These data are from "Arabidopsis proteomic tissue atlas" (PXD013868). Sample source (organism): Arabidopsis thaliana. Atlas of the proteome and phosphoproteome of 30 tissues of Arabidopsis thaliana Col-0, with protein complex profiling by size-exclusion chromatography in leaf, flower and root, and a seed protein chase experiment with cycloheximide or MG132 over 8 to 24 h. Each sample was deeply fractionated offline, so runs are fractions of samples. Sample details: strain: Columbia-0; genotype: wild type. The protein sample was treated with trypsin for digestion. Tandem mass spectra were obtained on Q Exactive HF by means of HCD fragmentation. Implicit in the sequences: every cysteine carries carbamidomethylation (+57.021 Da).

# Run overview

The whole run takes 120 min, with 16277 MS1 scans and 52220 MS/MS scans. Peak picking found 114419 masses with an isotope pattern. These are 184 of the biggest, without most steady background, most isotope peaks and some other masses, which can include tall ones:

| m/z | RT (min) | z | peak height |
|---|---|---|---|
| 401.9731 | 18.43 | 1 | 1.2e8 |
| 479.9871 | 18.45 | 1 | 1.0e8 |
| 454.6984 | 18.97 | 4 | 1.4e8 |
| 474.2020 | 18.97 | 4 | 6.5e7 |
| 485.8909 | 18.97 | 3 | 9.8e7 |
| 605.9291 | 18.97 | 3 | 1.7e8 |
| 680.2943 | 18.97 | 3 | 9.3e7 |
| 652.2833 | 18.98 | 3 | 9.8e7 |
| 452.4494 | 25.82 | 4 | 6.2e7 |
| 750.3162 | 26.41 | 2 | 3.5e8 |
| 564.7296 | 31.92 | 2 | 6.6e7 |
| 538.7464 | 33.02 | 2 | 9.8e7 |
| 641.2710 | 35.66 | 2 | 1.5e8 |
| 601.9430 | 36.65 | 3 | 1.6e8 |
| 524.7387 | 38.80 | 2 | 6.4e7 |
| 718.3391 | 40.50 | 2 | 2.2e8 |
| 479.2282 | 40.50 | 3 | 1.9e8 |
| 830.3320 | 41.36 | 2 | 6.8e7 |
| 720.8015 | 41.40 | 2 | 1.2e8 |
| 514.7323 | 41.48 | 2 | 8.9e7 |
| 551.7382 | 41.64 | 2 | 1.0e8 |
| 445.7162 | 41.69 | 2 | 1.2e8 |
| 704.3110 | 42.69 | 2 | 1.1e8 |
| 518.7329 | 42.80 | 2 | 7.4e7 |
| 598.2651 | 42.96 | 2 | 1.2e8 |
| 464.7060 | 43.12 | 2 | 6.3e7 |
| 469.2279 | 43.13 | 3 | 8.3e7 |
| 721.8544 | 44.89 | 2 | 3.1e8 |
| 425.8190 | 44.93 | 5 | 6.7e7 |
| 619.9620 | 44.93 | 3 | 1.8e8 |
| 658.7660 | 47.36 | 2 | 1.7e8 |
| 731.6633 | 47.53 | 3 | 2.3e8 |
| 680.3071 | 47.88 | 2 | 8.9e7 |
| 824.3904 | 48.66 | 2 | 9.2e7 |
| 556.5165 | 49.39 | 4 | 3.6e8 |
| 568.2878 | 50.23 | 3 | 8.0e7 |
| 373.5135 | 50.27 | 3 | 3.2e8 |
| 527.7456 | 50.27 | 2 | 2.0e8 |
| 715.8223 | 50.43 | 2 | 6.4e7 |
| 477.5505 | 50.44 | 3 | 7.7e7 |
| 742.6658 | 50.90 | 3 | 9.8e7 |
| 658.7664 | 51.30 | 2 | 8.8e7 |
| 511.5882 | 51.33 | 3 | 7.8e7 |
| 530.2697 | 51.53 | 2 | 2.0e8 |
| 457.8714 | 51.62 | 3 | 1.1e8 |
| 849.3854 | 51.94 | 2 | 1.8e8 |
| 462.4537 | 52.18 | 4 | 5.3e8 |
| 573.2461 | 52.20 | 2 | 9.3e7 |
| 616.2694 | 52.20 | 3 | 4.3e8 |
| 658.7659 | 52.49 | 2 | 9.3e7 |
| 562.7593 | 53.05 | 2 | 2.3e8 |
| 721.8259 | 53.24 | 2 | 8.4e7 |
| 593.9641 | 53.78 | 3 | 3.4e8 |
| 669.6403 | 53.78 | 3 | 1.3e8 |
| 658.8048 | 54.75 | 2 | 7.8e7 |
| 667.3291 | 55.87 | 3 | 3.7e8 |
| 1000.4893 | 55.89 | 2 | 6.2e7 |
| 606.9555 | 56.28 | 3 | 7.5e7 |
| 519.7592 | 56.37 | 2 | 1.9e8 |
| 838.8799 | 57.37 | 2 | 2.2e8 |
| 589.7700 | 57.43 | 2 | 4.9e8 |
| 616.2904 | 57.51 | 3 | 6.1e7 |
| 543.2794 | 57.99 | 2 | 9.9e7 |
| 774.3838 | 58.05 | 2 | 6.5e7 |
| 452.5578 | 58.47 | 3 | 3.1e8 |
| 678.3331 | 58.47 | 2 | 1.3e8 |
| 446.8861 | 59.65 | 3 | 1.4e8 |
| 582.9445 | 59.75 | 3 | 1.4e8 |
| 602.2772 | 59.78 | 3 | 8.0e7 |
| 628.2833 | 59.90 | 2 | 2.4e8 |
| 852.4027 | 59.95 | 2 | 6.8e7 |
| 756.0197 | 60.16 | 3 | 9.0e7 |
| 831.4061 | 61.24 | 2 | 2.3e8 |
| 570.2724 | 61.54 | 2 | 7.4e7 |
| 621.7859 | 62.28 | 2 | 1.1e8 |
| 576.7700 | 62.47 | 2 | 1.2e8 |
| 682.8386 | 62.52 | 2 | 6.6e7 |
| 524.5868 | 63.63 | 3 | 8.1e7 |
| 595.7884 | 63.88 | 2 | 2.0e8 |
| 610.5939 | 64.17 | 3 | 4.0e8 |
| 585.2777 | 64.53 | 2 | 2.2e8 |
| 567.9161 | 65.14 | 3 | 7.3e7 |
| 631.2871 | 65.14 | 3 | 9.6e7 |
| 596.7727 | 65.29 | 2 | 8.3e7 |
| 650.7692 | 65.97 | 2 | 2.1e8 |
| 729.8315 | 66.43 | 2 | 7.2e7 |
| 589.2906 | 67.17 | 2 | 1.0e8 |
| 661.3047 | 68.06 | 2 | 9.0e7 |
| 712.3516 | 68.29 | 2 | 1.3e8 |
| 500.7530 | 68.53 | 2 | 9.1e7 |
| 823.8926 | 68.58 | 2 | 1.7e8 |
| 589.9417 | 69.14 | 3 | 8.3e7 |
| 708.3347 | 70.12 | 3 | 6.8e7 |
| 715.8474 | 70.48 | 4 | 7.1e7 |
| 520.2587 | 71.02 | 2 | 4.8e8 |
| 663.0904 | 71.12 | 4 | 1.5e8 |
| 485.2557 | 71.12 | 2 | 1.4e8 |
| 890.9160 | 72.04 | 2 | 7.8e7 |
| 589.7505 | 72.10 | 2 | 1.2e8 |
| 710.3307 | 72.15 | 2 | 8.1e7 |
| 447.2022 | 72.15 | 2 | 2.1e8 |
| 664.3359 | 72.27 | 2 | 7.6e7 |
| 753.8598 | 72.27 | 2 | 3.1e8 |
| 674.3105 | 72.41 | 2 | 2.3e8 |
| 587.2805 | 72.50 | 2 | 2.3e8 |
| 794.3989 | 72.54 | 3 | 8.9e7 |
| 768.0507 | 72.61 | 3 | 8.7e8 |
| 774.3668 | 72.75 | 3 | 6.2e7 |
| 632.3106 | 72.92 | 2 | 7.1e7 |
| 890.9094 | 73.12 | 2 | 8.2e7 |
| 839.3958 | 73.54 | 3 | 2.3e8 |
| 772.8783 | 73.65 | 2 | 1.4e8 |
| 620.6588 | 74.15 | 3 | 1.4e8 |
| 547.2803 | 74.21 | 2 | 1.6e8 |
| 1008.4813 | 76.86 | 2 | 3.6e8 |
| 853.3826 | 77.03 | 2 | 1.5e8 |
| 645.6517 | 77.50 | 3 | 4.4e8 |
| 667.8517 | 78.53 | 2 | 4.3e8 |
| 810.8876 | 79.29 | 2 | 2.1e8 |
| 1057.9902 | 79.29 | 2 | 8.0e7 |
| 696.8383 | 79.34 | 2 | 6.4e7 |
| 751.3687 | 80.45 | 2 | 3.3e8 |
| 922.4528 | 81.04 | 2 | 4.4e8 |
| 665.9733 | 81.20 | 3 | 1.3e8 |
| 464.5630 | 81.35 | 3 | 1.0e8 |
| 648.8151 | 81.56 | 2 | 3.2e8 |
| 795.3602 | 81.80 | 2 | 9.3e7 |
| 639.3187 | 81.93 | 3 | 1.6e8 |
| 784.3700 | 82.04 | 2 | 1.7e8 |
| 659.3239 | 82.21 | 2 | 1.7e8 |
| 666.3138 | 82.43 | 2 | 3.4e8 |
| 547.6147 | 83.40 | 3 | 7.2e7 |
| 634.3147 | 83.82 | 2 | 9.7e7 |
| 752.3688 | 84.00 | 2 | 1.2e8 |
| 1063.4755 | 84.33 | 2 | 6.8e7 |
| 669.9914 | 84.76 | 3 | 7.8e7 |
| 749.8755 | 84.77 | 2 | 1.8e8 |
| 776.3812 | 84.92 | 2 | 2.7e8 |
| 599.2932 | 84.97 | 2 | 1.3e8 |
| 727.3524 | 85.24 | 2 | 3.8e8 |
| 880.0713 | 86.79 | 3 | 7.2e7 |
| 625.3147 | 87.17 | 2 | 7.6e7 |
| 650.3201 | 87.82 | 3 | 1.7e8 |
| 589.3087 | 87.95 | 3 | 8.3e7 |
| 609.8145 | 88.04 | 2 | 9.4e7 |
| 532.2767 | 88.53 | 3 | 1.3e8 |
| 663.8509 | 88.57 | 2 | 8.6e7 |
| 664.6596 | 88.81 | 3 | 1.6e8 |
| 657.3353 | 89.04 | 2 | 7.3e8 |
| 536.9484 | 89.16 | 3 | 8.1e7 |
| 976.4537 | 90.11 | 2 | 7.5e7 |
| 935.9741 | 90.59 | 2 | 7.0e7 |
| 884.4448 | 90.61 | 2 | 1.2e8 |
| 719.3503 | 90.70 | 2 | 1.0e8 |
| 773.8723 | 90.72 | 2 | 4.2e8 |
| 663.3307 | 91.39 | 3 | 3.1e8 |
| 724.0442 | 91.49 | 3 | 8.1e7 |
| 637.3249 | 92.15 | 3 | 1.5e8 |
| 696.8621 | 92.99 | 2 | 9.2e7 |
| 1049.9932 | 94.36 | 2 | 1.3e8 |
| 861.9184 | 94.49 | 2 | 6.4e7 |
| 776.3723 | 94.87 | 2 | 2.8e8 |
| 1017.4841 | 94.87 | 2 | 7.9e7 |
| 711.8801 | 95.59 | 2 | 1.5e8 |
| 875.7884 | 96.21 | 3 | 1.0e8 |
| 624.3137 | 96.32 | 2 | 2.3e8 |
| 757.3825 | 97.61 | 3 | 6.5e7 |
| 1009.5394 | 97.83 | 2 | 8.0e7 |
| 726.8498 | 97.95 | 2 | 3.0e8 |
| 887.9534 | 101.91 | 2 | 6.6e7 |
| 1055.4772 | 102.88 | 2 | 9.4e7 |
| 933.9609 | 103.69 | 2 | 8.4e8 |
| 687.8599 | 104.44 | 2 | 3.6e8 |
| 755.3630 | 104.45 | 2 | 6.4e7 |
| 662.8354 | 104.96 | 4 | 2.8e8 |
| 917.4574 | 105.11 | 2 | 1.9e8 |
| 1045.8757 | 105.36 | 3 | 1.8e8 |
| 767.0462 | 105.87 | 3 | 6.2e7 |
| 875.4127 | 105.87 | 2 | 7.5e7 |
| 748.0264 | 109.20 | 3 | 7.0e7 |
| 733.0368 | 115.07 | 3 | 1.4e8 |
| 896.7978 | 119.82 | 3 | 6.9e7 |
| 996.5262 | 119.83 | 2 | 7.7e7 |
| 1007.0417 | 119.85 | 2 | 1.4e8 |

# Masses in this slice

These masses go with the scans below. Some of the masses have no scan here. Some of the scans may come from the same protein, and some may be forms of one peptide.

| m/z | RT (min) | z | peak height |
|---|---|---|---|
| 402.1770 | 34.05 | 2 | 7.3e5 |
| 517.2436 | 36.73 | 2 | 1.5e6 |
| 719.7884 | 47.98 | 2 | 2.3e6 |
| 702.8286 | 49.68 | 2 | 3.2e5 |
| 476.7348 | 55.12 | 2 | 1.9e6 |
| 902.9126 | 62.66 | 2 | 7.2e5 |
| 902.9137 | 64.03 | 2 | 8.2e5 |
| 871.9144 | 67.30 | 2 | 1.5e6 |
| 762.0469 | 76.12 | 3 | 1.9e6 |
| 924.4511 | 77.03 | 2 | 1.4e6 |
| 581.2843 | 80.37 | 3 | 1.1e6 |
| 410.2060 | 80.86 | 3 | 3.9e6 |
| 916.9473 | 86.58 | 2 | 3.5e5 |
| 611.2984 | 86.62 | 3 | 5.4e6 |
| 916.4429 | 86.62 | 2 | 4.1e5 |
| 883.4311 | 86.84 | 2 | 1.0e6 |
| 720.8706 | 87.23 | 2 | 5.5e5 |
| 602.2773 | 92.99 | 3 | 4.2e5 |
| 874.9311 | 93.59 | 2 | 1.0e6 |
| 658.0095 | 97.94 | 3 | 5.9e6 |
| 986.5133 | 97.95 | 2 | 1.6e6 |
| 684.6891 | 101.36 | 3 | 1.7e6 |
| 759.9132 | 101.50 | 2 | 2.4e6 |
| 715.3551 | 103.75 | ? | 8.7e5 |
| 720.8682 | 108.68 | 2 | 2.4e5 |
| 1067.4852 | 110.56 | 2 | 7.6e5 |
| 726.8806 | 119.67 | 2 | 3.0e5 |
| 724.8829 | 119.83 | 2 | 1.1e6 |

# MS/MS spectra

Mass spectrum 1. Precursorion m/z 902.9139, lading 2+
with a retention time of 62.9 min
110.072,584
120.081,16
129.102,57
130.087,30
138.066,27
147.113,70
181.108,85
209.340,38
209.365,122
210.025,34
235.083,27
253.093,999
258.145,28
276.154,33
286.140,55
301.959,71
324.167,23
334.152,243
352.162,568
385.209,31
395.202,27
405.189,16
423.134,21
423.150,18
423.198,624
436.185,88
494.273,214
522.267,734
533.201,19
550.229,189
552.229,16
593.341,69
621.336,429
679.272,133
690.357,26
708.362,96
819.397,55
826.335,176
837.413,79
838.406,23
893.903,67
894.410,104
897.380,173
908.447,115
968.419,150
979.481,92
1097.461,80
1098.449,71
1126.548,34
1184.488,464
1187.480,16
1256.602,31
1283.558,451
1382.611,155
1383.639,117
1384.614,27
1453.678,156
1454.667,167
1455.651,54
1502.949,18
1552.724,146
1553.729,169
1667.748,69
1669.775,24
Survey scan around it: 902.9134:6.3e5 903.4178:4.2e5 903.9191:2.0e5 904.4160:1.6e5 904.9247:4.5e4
Possible sequences:
1. HDVAVVSEAAFENCEK | 99%
Source protein: Blue copper protein (BCB, Q07488)
Annotation:
  110.07 imm H
  120.08 imm F
  129.10 y1-H2O
  130.09 y1-NH3
  147.11 y1
  235.08 b2-H2O
  253.09 b2
  258.15 y2-H2O
  276.15 y2
  286.14 int(DVA)
  324.17 a3
  334.15 b3-H2O
  352.16 b3
  385.21 int(DVAV)
  395.20 a4
  405.19 b4-H2O
  423.20 b4
  436.19 y3
  494.27 a5
  522.27 b5
  533.20 y4-NH3
  550.23 y4
  593.34 a6
  621.34 b6
  679.27 y5
  690.36 b7-H2O
  708.36 b7
  819.40 b8-H2O
  826.34 y6
  837.41 b8
  893.90 precursor-H2O²⁺
  894.41 precursor-NH3²⁺
  897.38 y7
  908.45 b9
  968.42 y8
  979.48 b10
  1097.46 y9
  1126.55 b11
  1184.49 y10
  1283.56 y11
  1382.61 y12
  1453.68 y13
  1552.72 y14
  1553.73 y14+i
  1667.75 y15

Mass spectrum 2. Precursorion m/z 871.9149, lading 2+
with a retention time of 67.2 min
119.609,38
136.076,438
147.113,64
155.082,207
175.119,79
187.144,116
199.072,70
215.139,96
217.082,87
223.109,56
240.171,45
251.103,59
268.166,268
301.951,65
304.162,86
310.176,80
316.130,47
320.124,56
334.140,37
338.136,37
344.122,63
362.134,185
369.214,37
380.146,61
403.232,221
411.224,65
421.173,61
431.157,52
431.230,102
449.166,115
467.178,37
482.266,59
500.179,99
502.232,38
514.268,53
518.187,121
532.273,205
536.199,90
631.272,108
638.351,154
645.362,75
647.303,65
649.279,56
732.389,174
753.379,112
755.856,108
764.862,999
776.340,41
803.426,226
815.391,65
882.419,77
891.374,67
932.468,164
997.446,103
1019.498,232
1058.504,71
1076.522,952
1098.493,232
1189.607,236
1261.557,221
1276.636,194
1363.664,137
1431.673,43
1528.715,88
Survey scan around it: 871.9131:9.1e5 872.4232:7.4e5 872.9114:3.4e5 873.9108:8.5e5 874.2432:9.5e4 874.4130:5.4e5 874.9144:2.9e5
Possible sequences:
1. ESYSSLGSEASIEVER | 90%
Source protein: Transportin MOS14 (MOS14, Q8GUL2)
Annotation:
  136.08 imm Y
  175.12 y1
  199.07 b2-H2O
  217.08 b2
  223.11 int(SY-CO)
  251.10 int(SY)
  304.16 y2
  320.12 int(SYS-H2O)
  338.14 int(SYS)
  362.13 b3-H2O
  380.15 b3
  403.23 y3
  449.17 b4-H2O
  467.18 b4
  532.27 y4
  536.20 b5-H2O
  645.36 y5
  649.28 b6-H2O
  732.39 y6
  803.43 y7
  932.47 y8
  1019.50 y9
  1058.50 y10-H2O
  1076.52 y10
  1189.61 y11
  1276.64 y12
  1363.66 y13

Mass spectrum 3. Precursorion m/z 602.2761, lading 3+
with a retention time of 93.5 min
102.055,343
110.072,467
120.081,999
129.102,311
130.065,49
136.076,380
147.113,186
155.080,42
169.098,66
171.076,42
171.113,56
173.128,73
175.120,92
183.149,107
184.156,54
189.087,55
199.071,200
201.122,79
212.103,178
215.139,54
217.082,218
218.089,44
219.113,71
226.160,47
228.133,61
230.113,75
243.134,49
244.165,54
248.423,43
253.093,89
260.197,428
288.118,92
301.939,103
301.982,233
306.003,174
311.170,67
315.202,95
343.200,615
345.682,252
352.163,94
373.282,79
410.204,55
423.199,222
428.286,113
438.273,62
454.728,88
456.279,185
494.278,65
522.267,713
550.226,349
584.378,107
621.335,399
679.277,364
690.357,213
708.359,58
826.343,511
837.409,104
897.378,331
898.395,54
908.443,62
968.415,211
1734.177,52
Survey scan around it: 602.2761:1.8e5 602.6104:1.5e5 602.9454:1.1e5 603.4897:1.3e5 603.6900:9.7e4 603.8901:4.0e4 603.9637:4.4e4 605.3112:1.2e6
The same neutral mass as scan 1, in a different charge state, but 31 min later. The peaks in common include scan 1's b8, b9, y1, y4, y5, y6, y7 and y8.
Possible sequences:
1. HDVAVVSEAAFENCEK | 99%
Source protein: Blue copper protein (BCB, Q07488)
Annotation:
  102.06 imm E
  110.07 imm H
  120.08 imm F
  129.10 y1-H2O
  147.11 y1
  171.11 int(VA)
  189.09 int(SE-CO)
  199.07 int(SE-H2O)
  212.10 b4²⁺
  217.08 int(SE)
  219.11 int(AF)
  253.09 b2
  288.12 int(SEA)
  311.17 b6²⁺
  345.68 b7-H2O²⁺
  352.16 b3
  410.20 b8-H2O²⁺
  423.20 b4
  454.73 b9²⁺
  522.27 b5
  550.23 y4
  621.34 b6
  679.28 y5
  690.36 b7-H2O
  708.36 b7
  826.34 y6
  837.41 b8
  897.38 y7
  908.44 b9
  968.42 y8

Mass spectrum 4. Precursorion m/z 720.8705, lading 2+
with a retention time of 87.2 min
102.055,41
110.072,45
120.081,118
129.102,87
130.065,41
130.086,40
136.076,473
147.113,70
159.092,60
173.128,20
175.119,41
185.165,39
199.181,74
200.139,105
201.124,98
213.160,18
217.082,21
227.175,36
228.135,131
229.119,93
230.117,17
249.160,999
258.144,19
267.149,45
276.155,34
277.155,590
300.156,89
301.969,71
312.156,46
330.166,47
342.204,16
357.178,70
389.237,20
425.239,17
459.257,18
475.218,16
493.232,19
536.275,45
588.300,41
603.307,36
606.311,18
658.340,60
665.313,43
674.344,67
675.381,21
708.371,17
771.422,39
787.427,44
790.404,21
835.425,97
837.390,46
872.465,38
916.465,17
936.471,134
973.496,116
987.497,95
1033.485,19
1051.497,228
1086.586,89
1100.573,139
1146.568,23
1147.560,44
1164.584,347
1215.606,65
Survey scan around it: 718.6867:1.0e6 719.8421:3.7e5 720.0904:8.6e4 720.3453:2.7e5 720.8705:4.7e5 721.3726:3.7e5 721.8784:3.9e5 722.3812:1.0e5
Possible sequences:
1. YIIDTIGEM[+15.9949]LEK | 99%
Source protein: Transportin MOS14 (MOS14, Q8GUL2)
Annotation:
  102.06 imm E
  129.10 y1-H2O
  130.09 y1-NH3
  136.08 imm Y
  147.11 y1
  199.18 int(II-CO)
  201.12 int(ID-CO)
  217.08 int(DT)
  227.18 int(II)
  229.12 int(ID)
  249.16 a2
  258.14 y2-H2O
  276.16 y2
  277.16 b2
  300.16 int(IGE)
  312.16 int(IDT-H2O)
  330.17 int(IDT)
  342.20 int(IID)
  389.24 y3
  536.28 y4
  588.30 b5-H2O
  606.31 b5
  658.34 y6-CH4SO
  665.31 y5
  771.42 y7-CH4SO
  835.43 y7
  936.47 y8
  987.50 y9-CH4SO
  1033.49 y9-H2O
  1051.50 y9
  1146.57 y10-H2O
  1147.56 b10-H2O
  1164.58 y10

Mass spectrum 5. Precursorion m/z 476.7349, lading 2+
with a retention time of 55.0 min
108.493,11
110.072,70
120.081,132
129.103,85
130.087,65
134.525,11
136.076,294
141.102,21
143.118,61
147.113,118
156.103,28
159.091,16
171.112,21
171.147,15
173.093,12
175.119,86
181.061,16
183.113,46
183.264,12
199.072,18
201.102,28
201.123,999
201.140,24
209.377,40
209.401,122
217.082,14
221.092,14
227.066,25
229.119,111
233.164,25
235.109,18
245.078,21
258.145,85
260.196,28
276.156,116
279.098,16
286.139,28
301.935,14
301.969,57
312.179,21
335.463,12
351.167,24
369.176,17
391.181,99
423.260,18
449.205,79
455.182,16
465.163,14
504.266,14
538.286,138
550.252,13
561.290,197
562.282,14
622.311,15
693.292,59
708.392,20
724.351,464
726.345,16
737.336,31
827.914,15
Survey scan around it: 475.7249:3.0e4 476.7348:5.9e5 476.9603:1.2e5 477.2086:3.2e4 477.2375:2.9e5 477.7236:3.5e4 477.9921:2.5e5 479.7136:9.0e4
Possible sequences:
1. DIYGIDEK | 99%
Source protein: Probable UDP-N-acetylglucosamine--peptide N-acetylglucosaminyltransferase SPINDLY (SPY, Q96301)
Annotation:
  129.10 y1-H2O
  130.09 y1-NH3
  136.08 imm Y
  143.12 int(GI-CO)
  147.11 y1
  171.11 int(GI)
  201.12 a2
  217.08 int(DE-CO)
  221.09 int(YG)
  227.07 int(DE-H2O)
  229.12 b2
  245.08 int(DE)
  258.15 y2-H2O
  276.16 y2
  286.14 int(GID)
  391.18 y3
  449.21 b4
  504.27 y4
  561.29 y5
  562.28 b5
  724.35 y6

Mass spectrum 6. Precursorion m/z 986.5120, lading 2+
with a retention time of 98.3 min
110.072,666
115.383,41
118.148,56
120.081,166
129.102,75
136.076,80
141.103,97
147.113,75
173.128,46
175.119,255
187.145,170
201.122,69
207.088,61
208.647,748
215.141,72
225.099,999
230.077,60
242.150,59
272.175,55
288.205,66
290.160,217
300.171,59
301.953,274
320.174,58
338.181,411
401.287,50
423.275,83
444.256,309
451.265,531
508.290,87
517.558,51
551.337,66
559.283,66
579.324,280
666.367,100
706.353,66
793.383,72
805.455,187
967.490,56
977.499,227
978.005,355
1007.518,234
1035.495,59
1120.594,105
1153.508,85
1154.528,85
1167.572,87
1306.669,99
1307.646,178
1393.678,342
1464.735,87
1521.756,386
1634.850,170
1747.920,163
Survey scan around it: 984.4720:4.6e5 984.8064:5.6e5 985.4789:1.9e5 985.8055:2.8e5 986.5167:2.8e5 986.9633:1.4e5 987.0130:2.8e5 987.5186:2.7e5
Possible sequences:
1. HSLLGASGEISDFQEILR | 99%
Source protein: Proteasome subunit beta type-4 (PBG1, Q7DLR9)
Annotation:
  110.07 imm H
  120.08 imm F
  173.13 int(SL-CO)
  175.12 y1
  201.12 int(SL)
  207.09 b2-H2O
  225.10 b2
  242.15 int(LGA)
  288.21 y2
  320.17 b3-H2O
  338.18 b3
  401.29 y3
  423.28 a4
  451.27 b4
  508.29 b5
  579.32 b6
  666.37 b7
  805.46 y6
  977.50 precursor-H2O²⁺
  978.01 precursor-NH3²⁺
  1007.52 y8
  1120.59 y9
  1167.57 b12
  1306.67 y11
  1393.68 y12
  1464.74 y13
  1521.76 y14
  1634.85 y15
  1747.92 y16

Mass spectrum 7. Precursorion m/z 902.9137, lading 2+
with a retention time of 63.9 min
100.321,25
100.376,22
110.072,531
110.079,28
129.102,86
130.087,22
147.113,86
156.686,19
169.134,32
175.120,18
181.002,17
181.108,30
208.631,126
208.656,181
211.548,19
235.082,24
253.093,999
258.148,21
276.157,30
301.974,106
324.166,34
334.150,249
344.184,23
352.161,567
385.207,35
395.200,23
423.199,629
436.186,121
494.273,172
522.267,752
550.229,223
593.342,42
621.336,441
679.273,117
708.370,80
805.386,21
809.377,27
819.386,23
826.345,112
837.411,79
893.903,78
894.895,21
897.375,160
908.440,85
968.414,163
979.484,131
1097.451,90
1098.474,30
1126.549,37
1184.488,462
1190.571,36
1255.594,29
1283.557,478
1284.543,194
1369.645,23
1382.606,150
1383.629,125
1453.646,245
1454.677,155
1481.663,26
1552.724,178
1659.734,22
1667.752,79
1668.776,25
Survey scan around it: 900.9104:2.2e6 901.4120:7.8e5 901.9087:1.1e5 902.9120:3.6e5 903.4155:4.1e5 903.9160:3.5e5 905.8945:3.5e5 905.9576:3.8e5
Same precursor as scan 1. Recurring here: that scan's y6, y7, y8, y9, y10, y11, y14 and y15.
Possible sequences:
1. HDVAVVSEAAFENCEK | 99%
Source protein: Blue copper protein (BCB, Q07488)
Annotation:
  110.07 imm H
  129.10 y1-H2O
  130.09 y1-NH3
  147.11 y1
  235.08 b2-H2O
  253.09 b2
  258.15 y2-H2O
  276.16 y2
  324.17 a3
  334.15 b3-H2O
  352.16 b3
  385.21 int(DVAV)
  423.20 b4
  436.19 y3
  494.27 a5
  522.27 b5
  550.23 y4
  593.34 a6
  621.34 b6
  679.27 y5
  708.37 b7
  826.35 y6
  837.41 b8
  893.90 precursor-H2O²⁺
  897.38 y7
  908.44 b9
  968.41 y8
  979.48 b10
  1097.45 y9
  1126.55 b11
  1184.49 y10
  1255.59 b12
  1283.56 y11
  1369.65 b13
  1552.72 y14
  1667.75 y15

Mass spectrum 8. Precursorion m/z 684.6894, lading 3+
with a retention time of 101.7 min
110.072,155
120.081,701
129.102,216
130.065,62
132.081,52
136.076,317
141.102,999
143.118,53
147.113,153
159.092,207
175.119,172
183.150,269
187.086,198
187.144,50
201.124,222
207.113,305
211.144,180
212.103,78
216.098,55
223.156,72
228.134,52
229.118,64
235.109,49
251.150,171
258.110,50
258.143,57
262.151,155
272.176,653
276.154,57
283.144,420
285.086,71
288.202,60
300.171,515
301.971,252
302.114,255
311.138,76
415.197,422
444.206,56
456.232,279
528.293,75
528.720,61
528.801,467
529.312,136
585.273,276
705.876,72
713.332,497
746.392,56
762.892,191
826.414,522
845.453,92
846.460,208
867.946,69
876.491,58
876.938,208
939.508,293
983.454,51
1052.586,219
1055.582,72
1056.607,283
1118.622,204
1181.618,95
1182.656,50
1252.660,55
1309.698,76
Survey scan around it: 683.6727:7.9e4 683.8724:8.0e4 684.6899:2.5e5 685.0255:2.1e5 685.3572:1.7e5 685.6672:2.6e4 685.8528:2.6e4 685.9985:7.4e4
Possible sequences:
1. LWDINTGAELLLQEGHSR | 99%
Source protein: U4/U6 small nuclear ribonucleoprotein PRP4-like protein (LIS, O22212)
Annotation:
  110.07 imm H
  159.09 imm W
  175.12 y1
  201.12 int(DI-CO)
  216.10 int(NT)
  228.13 int(IN)
  229.12 int(DI)
  258.11 int(QE)
  262.15 y2
  272.18 a2
  300.17 b2
  302.11 int(WD)
  415.20 b3
  444.21 int(DINT)
  456.23 y4
  585.27 y5
  705.88 y13²⁺
  713.33 y6
  762.89 y14²⁺
  826.41 y7
  867.95 y16-H2O²⁺
  876.94 y16²⁺
  939.51 y8
  983.45 b9-NH3
  1052.59 y9
  1181.62 y10
  1252.66 y11
  1309.70 y12

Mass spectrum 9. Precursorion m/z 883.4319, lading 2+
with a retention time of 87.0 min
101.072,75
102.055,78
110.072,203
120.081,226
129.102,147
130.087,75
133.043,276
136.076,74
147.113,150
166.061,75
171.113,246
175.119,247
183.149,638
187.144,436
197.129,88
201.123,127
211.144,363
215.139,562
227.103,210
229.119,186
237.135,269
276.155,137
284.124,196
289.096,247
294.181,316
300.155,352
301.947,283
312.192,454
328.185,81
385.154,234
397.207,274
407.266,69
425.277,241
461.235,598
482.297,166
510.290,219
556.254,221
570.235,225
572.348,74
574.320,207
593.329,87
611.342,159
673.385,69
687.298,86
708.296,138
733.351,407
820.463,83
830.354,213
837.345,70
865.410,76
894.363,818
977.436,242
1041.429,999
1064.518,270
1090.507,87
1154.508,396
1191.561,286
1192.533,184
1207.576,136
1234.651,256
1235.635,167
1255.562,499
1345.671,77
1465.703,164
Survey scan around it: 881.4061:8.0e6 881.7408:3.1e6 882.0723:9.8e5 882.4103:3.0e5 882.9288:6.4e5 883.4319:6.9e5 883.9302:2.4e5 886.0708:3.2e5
Possible sequences:
1. LGEPITLFGEQEM[+15.9949]ER isolated at M+1 | 99%
Source protein: U4/U6 small nuclear ribonucleoprotein PRP4-like protein (LIS, O22212)
Annotation:
  101.07 imm Q
  102.06 imm E
  120.08 imm F
  171.11 b2
  175.12 y1
  284.12 int(GEP)
  294.18 int(PIT-H2O)
  300.16 b3
  312.19 int(PIT)
  397.21 b4
  425.28 int(PITL)
  482.30 a5
  510.29 b5
  572.35 int(PITLF)
  593.33 b6-H2O
  611.34 b6
  708.30 y5
  733.35 y12²⁺
  837.35 y6
  894.36 y7
  977.44 y8-CH4SO
  1041.43 y8
  1154.51 y9
  1191.56 y10-CH4SO
  1255.56 y10
  1465.70 y12

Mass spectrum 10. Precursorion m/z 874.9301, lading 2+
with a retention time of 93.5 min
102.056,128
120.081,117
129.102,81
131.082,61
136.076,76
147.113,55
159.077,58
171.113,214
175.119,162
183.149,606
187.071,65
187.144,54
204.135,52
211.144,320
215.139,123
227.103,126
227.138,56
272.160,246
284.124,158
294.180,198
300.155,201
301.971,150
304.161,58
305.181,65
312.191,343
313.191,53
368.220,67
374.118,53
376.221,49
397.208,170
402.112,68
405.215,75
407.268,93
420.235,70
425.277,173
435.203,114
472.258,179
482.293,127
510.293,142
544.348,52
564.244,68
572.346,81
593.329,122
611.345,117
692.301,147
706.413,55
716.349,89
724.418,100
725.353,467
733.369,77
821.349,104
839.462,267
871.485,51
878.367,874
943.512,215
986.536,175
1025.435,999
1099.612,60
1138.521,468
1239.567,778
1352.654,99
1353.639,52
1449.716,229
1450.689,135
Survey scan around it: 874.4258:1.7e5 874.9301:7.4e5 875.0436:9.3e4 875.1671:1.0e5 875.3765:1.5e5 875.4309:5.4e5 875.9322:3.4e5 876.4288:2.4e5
Possible sequences:
1. LGEPITLFGEQEMER | 99%
Source protein: U4/U6 small nuclear ribonucleoprotein PRP4-like protein (LIS, O22212)
Annotation:
  102.06 imm E
  120.08 imm F
  159.08 int(GE-CO)
  171.11 b2
  175.12 y1
  183.15 int(PI-CO)
  187.07 int(GE)
  187.14 int(IT-CO)
  211.14 int(PI)
  215.14 int(IT)
  227.10 int(EP)
  272.16 a3
  284.12 int(GEP)
  294.18 int(PIT-H2O)
  300.16 b3
  304.16 y2
  312.19 int(PIT)
  397.21 b4
  425.28 int(PITL)
  435.20 y3
  482.29 a5
  510.29 b5
  564.24 y4
  572.35 int(PITLF)
  593.33 b6-H2O
  611.35 b6
  692.30 y5
  706.41 b7-H2O
  716.35 y12-H2O²⁺
  724.42 b7
  725.35 y12²⁺
  821.35 y6
  871.49 b8
  878.37 y7
  1025.44 y8
  1138.52 y9
  1239.57 y10
  1352.65 y11
  1449.72 y12

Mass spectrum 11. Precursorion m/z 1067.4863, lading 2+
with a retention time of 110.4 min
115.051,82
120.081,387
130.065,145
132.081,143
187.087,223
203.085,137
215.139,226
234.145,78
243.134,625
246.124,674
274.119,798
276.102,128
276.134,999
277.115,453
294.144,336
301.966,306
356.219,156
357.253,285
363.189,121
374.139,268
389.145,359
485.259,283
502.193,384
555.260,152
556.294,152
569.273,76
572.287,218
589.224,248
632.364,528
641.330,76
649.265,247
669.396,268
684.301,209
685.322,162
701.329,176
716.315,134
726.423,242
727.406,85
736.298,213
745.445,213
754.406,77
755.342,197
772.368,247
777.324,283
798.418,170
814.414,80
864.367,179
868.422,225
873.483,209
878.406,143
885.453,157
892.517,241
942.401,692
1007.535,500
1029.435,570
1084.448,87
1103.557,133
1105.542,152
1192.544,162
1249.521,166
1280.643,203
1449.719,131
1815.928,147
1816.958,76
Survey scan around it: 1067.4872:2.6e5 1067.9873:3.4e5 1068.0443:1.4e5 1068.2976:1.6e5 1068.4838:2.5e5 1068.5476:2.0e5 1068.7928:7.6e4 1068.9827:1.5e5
Possible sequences:
1. AMAANLEALGYSPEM[+15.9949]QFQF | 99%
Source protein: NADH--cytochrome b5 reductase 1 (CBR1, Q9ZNT1)
Annotation:
  120.08 imm F
  203.09 b2
  246.12 a3
  274.12 b3
  276.13 y2-H2O
  277.12 y2-NH3
  294.14 y2
  374.14 int(PEM[+15.9949])
  555.26 b6-NH3
  569.27 y4
  572.29 b6
  649.27 int(PEM[+15.9949]QF)
  684.30 b7-NH3
  701.33 b7
  716.32 y5
  755.34 b8-NH3
  772.37 b8
  777.32 int(PEM[+15.9949]QFQ)
  868.42 b9-NH3
  878.41 y7-CH4SO
  885.45 b9
  942.40 y7
  1029.44 y8
  1105.54 b11
  1249.52 y10

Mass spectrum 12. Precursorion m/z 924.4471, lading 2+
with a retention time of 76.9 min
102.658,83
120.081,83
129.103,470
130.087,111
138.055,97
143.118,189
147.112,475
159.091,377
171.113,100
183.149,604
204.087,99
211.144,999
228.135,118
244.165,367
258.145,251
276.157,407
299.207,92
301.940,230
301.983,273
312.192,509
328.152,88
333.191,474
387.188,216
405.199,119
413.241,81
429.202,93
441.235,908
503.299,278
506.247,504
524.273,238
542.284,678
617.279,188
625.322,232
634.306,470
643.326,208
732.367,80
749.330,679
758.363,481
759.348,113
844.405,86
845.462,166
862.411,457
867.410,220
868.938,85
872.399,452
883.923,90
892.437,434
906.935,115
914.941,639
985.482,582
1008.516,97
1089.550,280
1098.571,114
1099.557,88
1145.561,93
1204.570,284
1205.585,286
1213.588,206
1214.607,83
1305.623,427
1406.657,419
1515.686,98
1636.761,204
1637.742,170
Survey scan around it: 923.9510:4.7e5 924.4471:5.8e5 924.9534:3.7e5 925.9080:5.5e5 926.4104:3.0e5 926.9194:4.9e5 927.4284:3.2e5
Possible sequences:
1. GIGVDNM[+15.9949]HYLNDGLWK | 90%
Source protein: PUA domain-containing protein (AN1_LOCUS987, A0A654E944)
Annotation:
  129.10 y1-H2O
  130.09 y1-NH3
  143.12 a2
  147.11 y1
  159.09 imm W
  171.11 b2
  228.14 b3
  333.19 y2
  503.30 y4
  732.37 y6
  758.36 b14²⁺
  845.46 y7
  892.44 precursor-CH4SO²⁺
  1008.52 y8
  1145.56 y9
  1406.66 y11
  1515.69 b14

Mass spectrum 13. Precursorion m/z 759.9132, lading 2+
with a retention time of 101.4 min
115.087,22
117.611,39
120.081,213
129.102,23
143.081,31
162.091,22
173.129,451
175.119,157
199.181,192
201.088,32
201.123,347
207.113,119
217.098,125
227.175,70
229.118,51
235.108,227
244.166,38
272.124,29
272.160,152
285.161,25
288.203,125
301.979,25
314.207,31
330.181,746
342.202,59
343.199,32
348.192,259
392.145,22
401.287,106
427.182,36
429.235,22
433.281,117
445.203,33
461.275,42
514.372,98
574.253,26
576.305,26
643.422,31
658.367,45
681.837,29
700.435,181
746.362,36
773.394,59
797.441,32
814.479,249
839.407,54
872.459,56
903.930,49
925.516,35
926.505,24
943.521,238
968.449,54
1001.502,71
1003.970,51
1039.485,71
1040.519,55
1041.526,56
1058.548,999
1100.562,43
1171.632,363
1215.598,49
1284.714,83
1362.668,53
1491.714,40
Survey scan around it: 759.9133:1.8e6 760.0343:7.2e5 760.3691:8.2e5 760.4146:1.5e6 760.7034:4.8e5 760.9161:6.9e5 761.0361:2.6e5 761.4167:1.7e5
Possible sequences:
1. FSLIDENGELLIR | 99%
Source protein: 2'-phosphotransferase (EMB1067, F4IW51)
Annotation:
  120.08 imm F
  175.12 y1
  199.18 int(LI-CO)
  207.11 a2
  217.10 b2-H2O
  227.18 int(LI)
  229.12 int(ID)
  235.11 b2
  288.20 y2
  314.21 int(SLI)
  330.18 b3-H2O
  342.20 int(LID)
  348.19 b3
  401.29 y3
  429.24 int(SLID)
  433.28 a4
  461.28 b4
  514.37 y4
  576.31 b5
  700.44 y6
  814.48 y7
  925.52 y8-H2O
  943.52 y8
  1041.53 y9-NH3
  1058.55 y9
  1171.63 y10
  1284.71 y11
Likely co-fragmented peptide: SLAAEESVEFDVEVDNSGRPK/3 at m/z 760.03, with b2 201.12, y2 244.17, b3 272.16, b4 343.20, y6 658.37, y7 773.39, y8 872.46, y9 1001.50, y11 1215.60, y12 1362.67, y13 1491.71

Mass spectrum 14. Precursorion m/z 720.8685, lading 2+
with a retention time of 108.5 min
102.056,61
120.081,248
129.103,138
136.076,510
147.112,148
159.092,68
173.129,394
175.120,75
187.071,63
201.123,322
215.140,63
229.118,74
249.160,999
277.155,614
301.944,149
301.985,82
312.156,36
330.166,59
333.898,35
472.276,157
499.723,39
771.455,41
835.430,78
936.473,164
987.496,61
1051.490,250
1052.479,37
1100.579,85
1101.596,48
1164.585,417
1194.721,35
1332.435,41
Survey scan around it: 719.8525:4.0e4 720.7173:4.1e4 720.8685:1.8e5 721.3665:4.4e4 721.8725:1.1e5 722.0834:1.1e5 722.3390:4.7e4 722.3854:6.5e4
The same precursor as scan 4, but 21 min later. Recurring here: scan 4's b2, y1, y7, y8, y9 and y10.
Possible sequences:
1. YIIDTIGEM[+15.9949]LEK | 99%
Source protein: Transportin MOS14 (MOS14, Q8GUL2)
Annotation:
  102.06 imm E
  129.10 y1-H2O
  136.08 imm Y
  147.11 y1
  187.07 int(GE)
  201.12 int(ID-CO)
  215.14 int(TI)
  229.12 int(ID)
  249.16 a2
  277.16 b2
  312.16 int(IDT-H2O)
  330.17 int(IDT)
  472.28 y4-CH4SO
  835.43 y7
  936.47 y8
  987.50 y9-CH4SO
  1051.49 y9
  1052.48 b9
  1100.58 y10-CH4SO
  1164.59 y10

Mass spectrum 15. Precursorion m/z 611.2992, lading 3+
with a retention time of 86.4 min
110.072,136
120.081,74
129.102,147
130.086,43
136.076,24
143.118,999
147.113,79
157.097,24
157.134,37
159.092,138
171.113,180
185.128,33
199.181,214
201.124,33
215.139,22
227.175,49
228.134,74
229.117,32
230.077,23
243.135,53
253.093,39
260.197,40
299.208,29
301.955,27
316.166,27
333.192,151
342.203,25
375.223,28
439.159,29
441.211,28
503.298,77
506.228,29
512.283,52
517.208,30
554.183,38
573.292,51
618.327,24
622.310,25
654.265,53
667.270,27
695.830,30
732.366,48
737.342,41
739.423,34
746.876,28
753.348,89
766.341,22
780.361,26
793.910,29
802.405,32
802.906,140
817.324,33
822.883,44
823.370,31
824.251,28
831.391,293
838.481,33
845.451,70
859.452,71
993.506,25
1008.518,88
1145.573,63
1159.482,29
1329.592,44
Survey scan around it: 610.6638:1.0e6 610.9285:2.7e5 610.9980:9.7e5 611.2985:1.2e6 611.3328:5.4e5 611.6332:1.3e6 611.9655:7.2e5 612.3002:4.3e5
Against scan 12, the neutral mass is about 16.00 Da lighter. Shared peaks include that scan's b3, y1, y2, y4, y6, y7, y8 and y9.
Possible sequences:
1. GIGVDNMHYLNDGLWK | 99%
Source protein: PUA domain-containing protein (AN1_LOCUS987, A0A654E944)
Annotation:
  110.07 imm H
  129.10 y1-H2O
  130.09 y1-NH3
  136.08 imm Y
  143.12 a2
  147.11 y1
  157.10 int(GV)
  159.09 imm W
  171.11 b2
  228.13 b3
  230.08 int(DN)
  316.17 y2-NH3
  333.19 y2
  503.30 y4
  506.23 int(YLND)
  573.29 y9²⁺
  618.33 y5
  695.83 y11²⁺
  732.37 y6
  753.35 y12²⁺
  822.88 y14-NH3²⁺
  831.39 y14²⁺
  845.45 y7
  1008.52 y8
  1145.57 y9
  1329.59 b12
Likely co-fragmented peptide: LLDDAHDLVVNLHDKI/3 at m/z 610.66, with b2 227.18, y2 260.20, b3 342.20, y3 375.22, y4 512.28, y7 838.48

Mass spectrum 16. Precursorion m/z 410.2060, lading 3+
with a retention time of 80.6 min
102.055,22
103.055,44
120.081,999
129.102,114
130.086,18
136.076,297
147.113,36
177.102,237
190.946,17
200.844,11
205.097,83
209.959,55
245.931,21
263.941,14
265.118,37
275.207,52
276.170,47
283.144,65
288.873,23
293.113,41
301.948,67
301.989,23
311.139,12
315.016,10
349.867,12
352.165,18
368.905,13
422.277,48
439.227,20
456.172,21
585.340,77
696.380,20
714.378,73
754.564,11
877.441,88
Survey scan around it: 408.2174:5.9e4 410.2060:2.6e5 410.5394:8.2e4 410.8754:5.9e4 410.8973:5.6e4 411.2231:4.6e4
Possible sequences:
1. FGFYEYFKK | 99%
Source protein: Mitochondrial phosphate carrier protein 3, mitochondrial (MPT3, Q9FMU6)
Annotation:
  102.06 imm E
  120.08 imm F
  129.10 y1-H2O
  130.09 y1-NH3
  136.08 imm Y
  147.11 y1
  177.10 a2
  205.10 b2
  265.12 int(YE-CO)
  275.21 y2
  276.17 int(FK)
  283.14 int(FY-CO)
  293.11 int(YE)
  311.14 int(FY)
  352.17 b3
  422.28 y3
  439.23 y6²⁺
  585.34 y4
  696.38 y5-H2O
  714.38 y5
  877.44 y6

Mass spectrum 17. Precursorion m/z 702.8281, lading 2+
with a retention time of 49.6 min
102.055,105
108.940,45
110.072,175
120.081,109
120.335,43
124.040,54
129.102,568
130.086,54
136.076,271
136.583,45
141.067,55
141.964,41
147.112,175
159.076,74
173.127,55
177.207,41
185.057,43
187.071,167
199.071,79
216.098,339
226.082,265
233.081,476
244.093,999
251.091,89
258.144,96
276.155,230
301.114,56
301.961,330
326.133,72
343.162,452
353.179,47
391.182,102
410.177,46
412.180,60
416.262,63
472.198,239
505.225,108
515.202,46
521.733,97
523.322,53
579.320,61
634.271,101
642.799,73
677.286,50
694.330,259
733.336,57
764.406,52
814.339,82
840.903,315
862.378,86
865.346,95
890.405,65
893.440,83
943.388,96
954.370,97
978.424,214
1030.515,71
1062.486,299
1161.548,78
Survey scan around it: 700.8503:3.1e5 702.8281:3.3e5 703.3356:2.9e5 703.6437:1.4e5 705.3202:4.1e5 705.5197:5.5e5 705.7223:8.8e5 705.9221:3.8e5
Possible sequences:
1. NEVSLEVENKED | 99%
Source protein: Heme-binding-like protein At3g10130, chloroplastic (At3g10130, Q9SR77)
Annotation:
  102.06 imm E
  216.10 a2
  226.08 b2-H2O
  244.09 b2
  326.13 b3-NH3
  343.16 b3
  391.18 y3
  412.18 b4-H2O
  505.23 y4
  634.27 y5
  733.34 y6
  862.38 y7
  1062.49 y9

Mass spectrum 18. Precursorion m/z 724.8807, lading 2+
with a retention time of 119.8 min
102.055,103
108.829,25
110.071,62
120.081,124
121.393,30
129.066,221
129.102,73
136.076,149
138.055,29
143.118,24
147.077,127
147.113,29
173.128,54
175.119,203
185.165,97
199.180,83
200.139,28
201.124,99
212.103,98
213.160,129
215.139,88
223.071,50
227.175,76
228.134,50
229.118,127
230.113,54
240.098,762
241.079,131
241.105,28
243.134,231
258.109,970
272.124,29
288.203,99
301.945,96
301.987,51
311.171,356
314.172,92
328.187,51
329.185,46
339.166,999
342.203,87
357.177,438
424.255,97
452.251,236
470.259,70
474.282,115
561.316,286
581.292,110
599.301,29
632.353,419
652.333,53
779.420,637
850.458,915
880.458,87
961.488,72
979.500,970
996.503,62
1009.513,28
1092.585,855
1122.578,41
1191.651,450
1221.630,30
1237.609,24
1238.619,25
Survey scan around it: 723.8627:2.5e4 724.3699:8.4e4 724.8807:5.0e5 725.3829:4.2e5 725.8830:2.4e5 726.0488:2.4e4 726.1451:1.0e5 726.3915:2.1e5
Possible sequences:
1. EQVLEAFASWLR | 99%
Source protein: Transportin MOS14 (MOS14, Q8GUL2)
Annotation:
  102.06 a1
  120.08 imm F
  175.12 y1
  185.17 int(VL-CO)
  200.14 int(QV-CO)
  213.16 int(VL)
  215.14 int(LE-CO)
  228.13 int(QV)
  230.11 a2
  240.10 b2-H2O
  241.08 b2-NH3
  243.13 int(LE)
  258.11 b2
  288.20 y2
  314.17 int(LEA)
  329.19 a3
  339.17 b3-H2O
  342.20 int(VLE)
  357.18 b3
  452.25 b4-H2O
  470.26 b4
  474.28 y3
  561.32 y4
  581.29 b5-H2O
  599.30 b5
  632.35 y5
  652.33 b6-H2O
  779.42 y6
  850.46 y7
  961.49 y8-H2O
  979.50 y8
  1092.59 y9
  1191.65 y10

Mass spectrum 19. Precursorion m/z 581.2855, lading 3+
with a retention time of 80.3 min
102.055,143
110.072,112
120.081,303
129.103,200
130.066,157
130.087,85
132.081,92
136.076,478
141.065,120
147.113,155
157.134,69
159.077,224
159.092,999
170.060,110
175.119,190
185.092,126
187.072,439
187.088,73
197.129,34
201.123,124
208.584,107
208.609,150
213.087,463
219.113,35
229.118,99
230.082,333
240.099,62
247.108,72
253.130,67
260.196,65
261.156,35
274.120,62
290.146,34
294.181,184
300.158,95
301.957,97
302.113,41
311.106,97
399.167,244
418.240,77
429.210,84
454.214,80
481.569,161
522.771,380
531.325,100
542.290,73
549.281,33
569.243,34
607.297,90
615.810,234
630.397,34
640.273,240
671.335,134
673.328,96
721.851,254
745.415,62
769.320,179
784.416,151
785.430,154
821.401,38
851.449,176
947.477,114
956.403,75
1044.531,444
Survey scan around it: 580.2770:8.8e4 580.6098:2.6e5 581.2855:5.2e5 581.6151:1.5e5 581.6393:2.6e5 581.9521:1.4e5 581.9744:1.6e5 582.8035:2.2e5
Possible sequences:
1. GELPDWPSDDVLKDR | 99%
Source protein: UPF0725 protein At1g23960 (At1g23960, Q8RXM6)
Annotation:
  102.06 imm E
  159.08 a2
  159.09 imm W
  175.12 y1
  187.07 b2
  290.15 y2
  300.16 b3
  399.17 int(PDW)
  418.24 y3
  481.57 y12³⁺
  522.77 y9²⁺
  531.33 y4
  607.30 y10-NH3²⁺
  615.81 y10²⁺
  630.40 y5
  673.33 y11²⁺
  721.85 y12²⁺
  745.42 y6
  947.48 y8
  1044.53 y9

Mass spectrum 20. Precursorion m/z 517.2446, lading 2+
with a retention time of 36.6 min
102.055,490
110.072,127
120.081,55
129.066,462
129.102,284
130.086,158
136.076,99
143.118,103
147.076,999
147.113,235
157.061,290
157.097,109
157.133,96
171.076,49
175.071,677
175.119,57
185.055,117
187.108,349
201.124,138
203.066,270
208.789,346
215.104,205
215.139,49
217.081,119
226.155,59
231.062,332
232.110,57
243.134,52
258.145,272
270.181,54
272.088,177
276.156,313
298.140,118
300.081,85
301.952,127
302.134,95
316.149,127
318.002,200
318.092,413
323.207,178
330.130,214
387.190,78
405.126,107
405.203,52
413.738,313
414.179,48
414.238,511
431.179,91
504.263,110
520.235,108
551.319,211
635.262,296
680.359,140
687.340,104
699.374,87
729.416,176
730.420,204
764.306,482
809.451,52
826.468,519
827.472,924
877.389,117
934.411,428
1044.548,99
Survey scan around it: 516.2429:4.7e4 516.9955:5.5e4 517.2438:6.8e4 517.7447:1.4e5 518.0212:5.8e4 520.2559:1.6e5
Possible sequences:
1. VGLEDDTER | 90%
Source protein: Probable UDP-N-acetylglucosamine--peptide N-acetylglucosaminyltransferase SPINDLY (SPY, Q96301)
Annotation:
  102.06 imm E
  129.10 a2
  157.10 b2
  175.12 y1
  270.18 b3
  520.24 y4
  635.26 y5
  764.31 y6
  877.39 y7
  934.41 y8

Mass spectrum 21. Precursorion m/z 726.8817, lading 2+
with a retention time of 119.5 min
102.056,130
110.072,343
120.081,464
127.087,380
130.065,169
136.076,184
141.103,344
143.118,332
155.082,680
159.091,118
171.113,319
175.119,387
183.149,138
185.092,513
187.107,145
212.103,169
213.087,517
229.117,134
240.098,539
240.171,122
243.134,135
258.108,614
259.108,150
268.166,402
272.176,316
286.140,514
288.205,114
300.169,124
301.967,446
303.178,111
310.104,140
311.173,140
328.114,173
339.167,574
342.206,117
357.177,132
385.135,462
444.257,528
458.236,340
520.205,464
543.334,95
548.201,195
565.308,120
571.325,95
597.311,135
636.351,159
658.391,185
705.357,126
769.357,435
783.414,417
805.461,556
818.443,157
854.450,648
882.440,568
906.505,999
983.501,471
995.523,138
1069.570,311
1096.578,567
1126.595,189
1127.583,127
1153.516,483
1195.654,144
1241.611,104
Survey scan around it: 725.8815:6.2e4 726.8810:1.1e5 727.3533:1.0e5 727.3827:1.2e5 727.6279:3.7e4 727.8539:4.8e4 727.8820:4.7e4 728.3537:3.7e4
Against scan 18, this peptide measures about 4.00 Da heavier. Recurring here: scan 18's b2, b3, y1 and y2. Shifted by that mass: scan 18's y4 to 565.31, y5 to 636.35, y6 to 783.41, y7 to 854.45, y8 to 983.50.
Possible sequences:
1. EQVLEAFASW[+3.9949]LR | 85%
Source protein: Transportin MOS14 (MOS14, Q8GUL2)
Annotation:
  102.06 a1
  120.08 imm F
  159.09 imm W
  175.12 y1
  240.10 b2-H2O
  258.11 b2
  288.21 y2
  339.17 b3-H2O
  357.18 b3
  565.31 y4
  636.35 y5
  783.41 y6
  854.45 y7
  983.50 y8
  1096.58 y9
  1195.65 y10

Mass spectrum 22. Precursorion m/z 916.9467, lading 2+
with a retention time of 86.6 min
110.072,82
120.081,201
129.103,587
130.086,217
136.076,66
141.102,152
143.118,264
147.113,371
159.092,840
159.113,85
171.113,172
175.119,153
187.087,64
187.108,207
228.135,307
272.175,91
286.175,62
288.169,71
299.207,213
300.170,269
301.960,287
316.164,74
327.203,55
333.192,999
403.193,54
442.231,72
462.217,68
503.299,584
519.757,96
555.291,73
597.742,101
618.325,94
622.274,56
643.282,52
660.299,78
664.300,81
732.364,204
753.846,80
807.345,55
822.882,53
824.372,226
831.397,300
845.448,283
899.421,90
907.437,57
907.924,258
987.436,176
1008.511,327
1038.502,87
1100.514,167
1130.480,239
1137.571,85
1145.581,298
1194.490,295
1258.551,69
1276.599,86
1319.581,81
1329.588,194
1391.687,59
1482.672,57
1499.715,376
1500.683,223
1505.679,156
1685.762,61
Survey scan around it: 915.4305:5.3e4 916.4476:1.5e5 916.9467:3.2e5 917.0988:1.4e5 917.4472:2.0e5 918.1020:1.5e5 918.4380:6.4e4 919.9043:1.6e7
Possible sequences:
1. GIGVDNMHYLNDGLWK isolated at M+1 | 99%
Source protein: PUA domain-containing protein (AN1_LOCUS987, A0A654E944)
Annotation:
  110.07 imm H
  129.10 y1-H2O
  130.09 y1-NH3
  136.08 imm Y
  143.12 a2
  147.11 y1
  159.09 imm W
  171.11 b2
  228.14 b3
  272.18 int(LW-CO)
  299.21 a4
  300.17 int(LW)
  316.16 y2-NH3
  327.20 b4
  333.19 y2
  442.23 b5
  503.30 y4
  618.33 y5
  732.36 y6
  807.35 b8-NH3
  822.88 y14-NH3²⁺
  824.37 b8
  831.40 y14²⁺
  845.45 y7
  907.44 precursor-H2O²⁺
  907.92 precursor-NH3²⁺
  987.44 b9
  1008.51 y8
  1100.51 b10
  1145.58 y9
  1276.60 y10
  1329.59 b12
  1482.67 b14-NH3
  1499.72 b14
  1505.68 y12
  1685.76 b15

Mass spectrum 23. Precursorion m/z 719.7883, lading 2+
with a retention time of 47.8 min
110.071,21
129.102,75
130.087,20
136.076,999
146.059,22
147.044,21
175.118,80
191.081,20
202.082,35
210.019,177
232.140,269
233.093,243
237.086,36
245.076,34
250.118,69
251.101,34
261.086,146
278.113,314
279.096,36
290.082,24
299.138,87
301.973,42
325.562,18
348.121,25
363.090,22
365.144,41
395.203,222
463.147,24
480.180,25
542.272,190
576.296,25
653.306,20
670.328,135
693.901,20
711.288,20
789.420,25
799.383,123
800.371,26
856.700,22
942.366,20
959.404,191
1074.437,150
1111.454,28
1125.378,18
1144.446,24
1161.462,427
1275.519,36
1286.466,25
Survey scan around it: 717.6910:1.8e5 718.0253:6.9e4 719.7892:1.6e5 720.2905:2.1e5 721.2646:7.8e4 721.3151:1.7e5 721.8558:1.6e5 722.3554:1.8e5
Possible sequences:
1. YNSDCEQFYGR | 99%
Source protein: Glycine-rich domain-containing protein 1 (GRDP1, Q9ZQ47)
Annotation:
  136.08 imm Y
  175.12 y1
  202.08 int(NS)
  232.14 y2
  250.12 a2
  261.09 b2-NH3
  278.11 b2
  290.08 int(CE)
  348.12 b3-NH3
  365.14 b3
  395.20 y3
  463.15 b4-NH3
  480.18 b4
  542.27 y4
  653.31 y5-NH3
  670.33 y5
  711.29 precursor-NH3²⁺
  799.38 y6
  942.37 y7-NH3
  959.40 y7
  1074.44 y8
  1144.45 y9-NH3
  1161.46 y9
  1275.52 y10

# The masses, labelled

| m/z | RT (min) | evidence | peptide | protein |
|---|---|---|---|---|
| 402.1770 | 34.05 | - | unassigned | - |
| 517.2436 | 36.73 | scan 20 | VGLEDDTER | SPY |
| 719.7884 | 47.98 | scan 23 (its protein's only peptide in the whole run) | YNSDCEQFYGR | GRDP1 (rests on one peptide) |
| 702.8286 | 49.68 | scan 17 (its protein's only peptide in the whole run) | NEVSLEVENKED | At3g10130 (rests on one peptide) |
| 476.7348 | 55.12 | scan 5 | DIYGIDEK | SPY |
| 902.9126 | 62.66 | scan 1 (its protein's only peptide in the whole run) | HDVAVVSEAAFENCEK | BCB (rests on one peptide) |
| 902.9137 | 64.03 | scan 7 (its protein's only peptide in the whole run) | HDVAVVSEAAFENCEK | BCB (rests on one peptide) |
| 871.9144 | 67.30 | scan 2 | ESYSSLGSEASIEVER | MOS14 |
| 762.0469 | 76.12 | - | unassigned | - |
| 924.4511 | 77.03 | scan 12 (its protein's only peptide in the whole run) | GIGVDNM[+15.9949]HYLNDGLWK | PUA domain-containing protein (A0A654E944) (rests on one peptide) |
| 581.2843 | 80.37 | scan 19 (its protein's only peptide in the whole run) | GELPDWPSDDVLKDR | At1g23960 (rests on one peptide) |
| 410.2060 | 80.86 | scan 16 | FGFYEYFKK | MPT3 |
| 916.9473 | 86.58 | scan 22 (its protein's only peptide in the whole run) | GIGVDNMHYLNDGLWK isolated at M+1 | PUA domain-containing protein (A0A654E944) (rests on one peptide) |
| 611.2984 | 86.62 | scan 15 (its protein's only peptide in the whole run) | GIGVDNMHYLNDGLWK | PUA domain-containing protein (A0A654E944) (rests on one peptide) |
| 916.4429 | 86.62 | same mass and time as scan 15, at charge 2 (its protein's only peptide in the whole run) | GIGVDNMHYLNDGLWK | PUA domain-containing protein (A0A654E944) (rests on one peptide) |
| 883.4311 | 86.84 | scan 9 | LGEPITLFGEQEM[+15.9949]ER isolated at M+1 | LIS |
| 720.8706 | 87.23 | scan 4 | YIIDTIGEM[+15.9949]LEK | MOS14 |
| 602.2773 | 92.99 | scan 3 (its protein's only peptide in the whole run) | HDVAVVSEAAFENCEK | BCB (rests on one peptide) |
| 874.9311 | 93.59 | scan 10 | LGEPITLFGEQEMER | LIS |
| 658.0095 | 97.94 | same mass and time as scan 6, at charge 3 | HSLLGASGEISDFQEILR | PBG1 |
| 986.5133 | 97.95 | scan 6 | HSLLGASGEISDFQEILR | PBG1 |
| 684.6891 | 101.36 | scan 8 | LWDINTGAELLLQEGHSR | LIS |
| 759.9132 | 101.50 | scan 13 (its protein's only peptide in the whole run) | FSLIDENGELLIR | 2'-phosphotransferase (F4IW51) (rests on one peptide) |
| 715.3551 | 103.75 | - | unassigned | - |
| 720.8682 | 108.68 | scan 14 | YIIDTIGEM[+15.9949]LEK | MOS14 |
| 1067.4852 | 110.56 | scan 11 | AMAANLEALGYSPEM[+15.9949]QFQF | CBR1 |
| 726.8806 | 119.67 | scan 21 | EQVLEAFASW[+3.9949]LR | MOS14 |
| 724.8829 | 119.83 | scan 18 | EQVLEAFASWLR | MOS14 |

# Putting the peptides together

- Scans 2, 4, 14, 18 and 21: 3 peptides of Transportin MOS14 (MOS14, Q8GUL2). These scans cover residues 196-207, 351-366 and 692-703 of its 958 residues.
- Scans 5 and 20: 2 peptides of Probable UDP-N-acetylglucosamine--peptide N-acetylglucosaminyltransferase SPINDLY (SPY, Q96301). These scans cover residues 2-10 and 544-551 of its 914 residues.
- Scans 8, 9 and 10: 2 peptides of U4/U6 small nuclear ribonucleoprotein PRP4-like protein (LIS, O22212). These scans cover residues 133-147 and 365-382 of its 554 residues.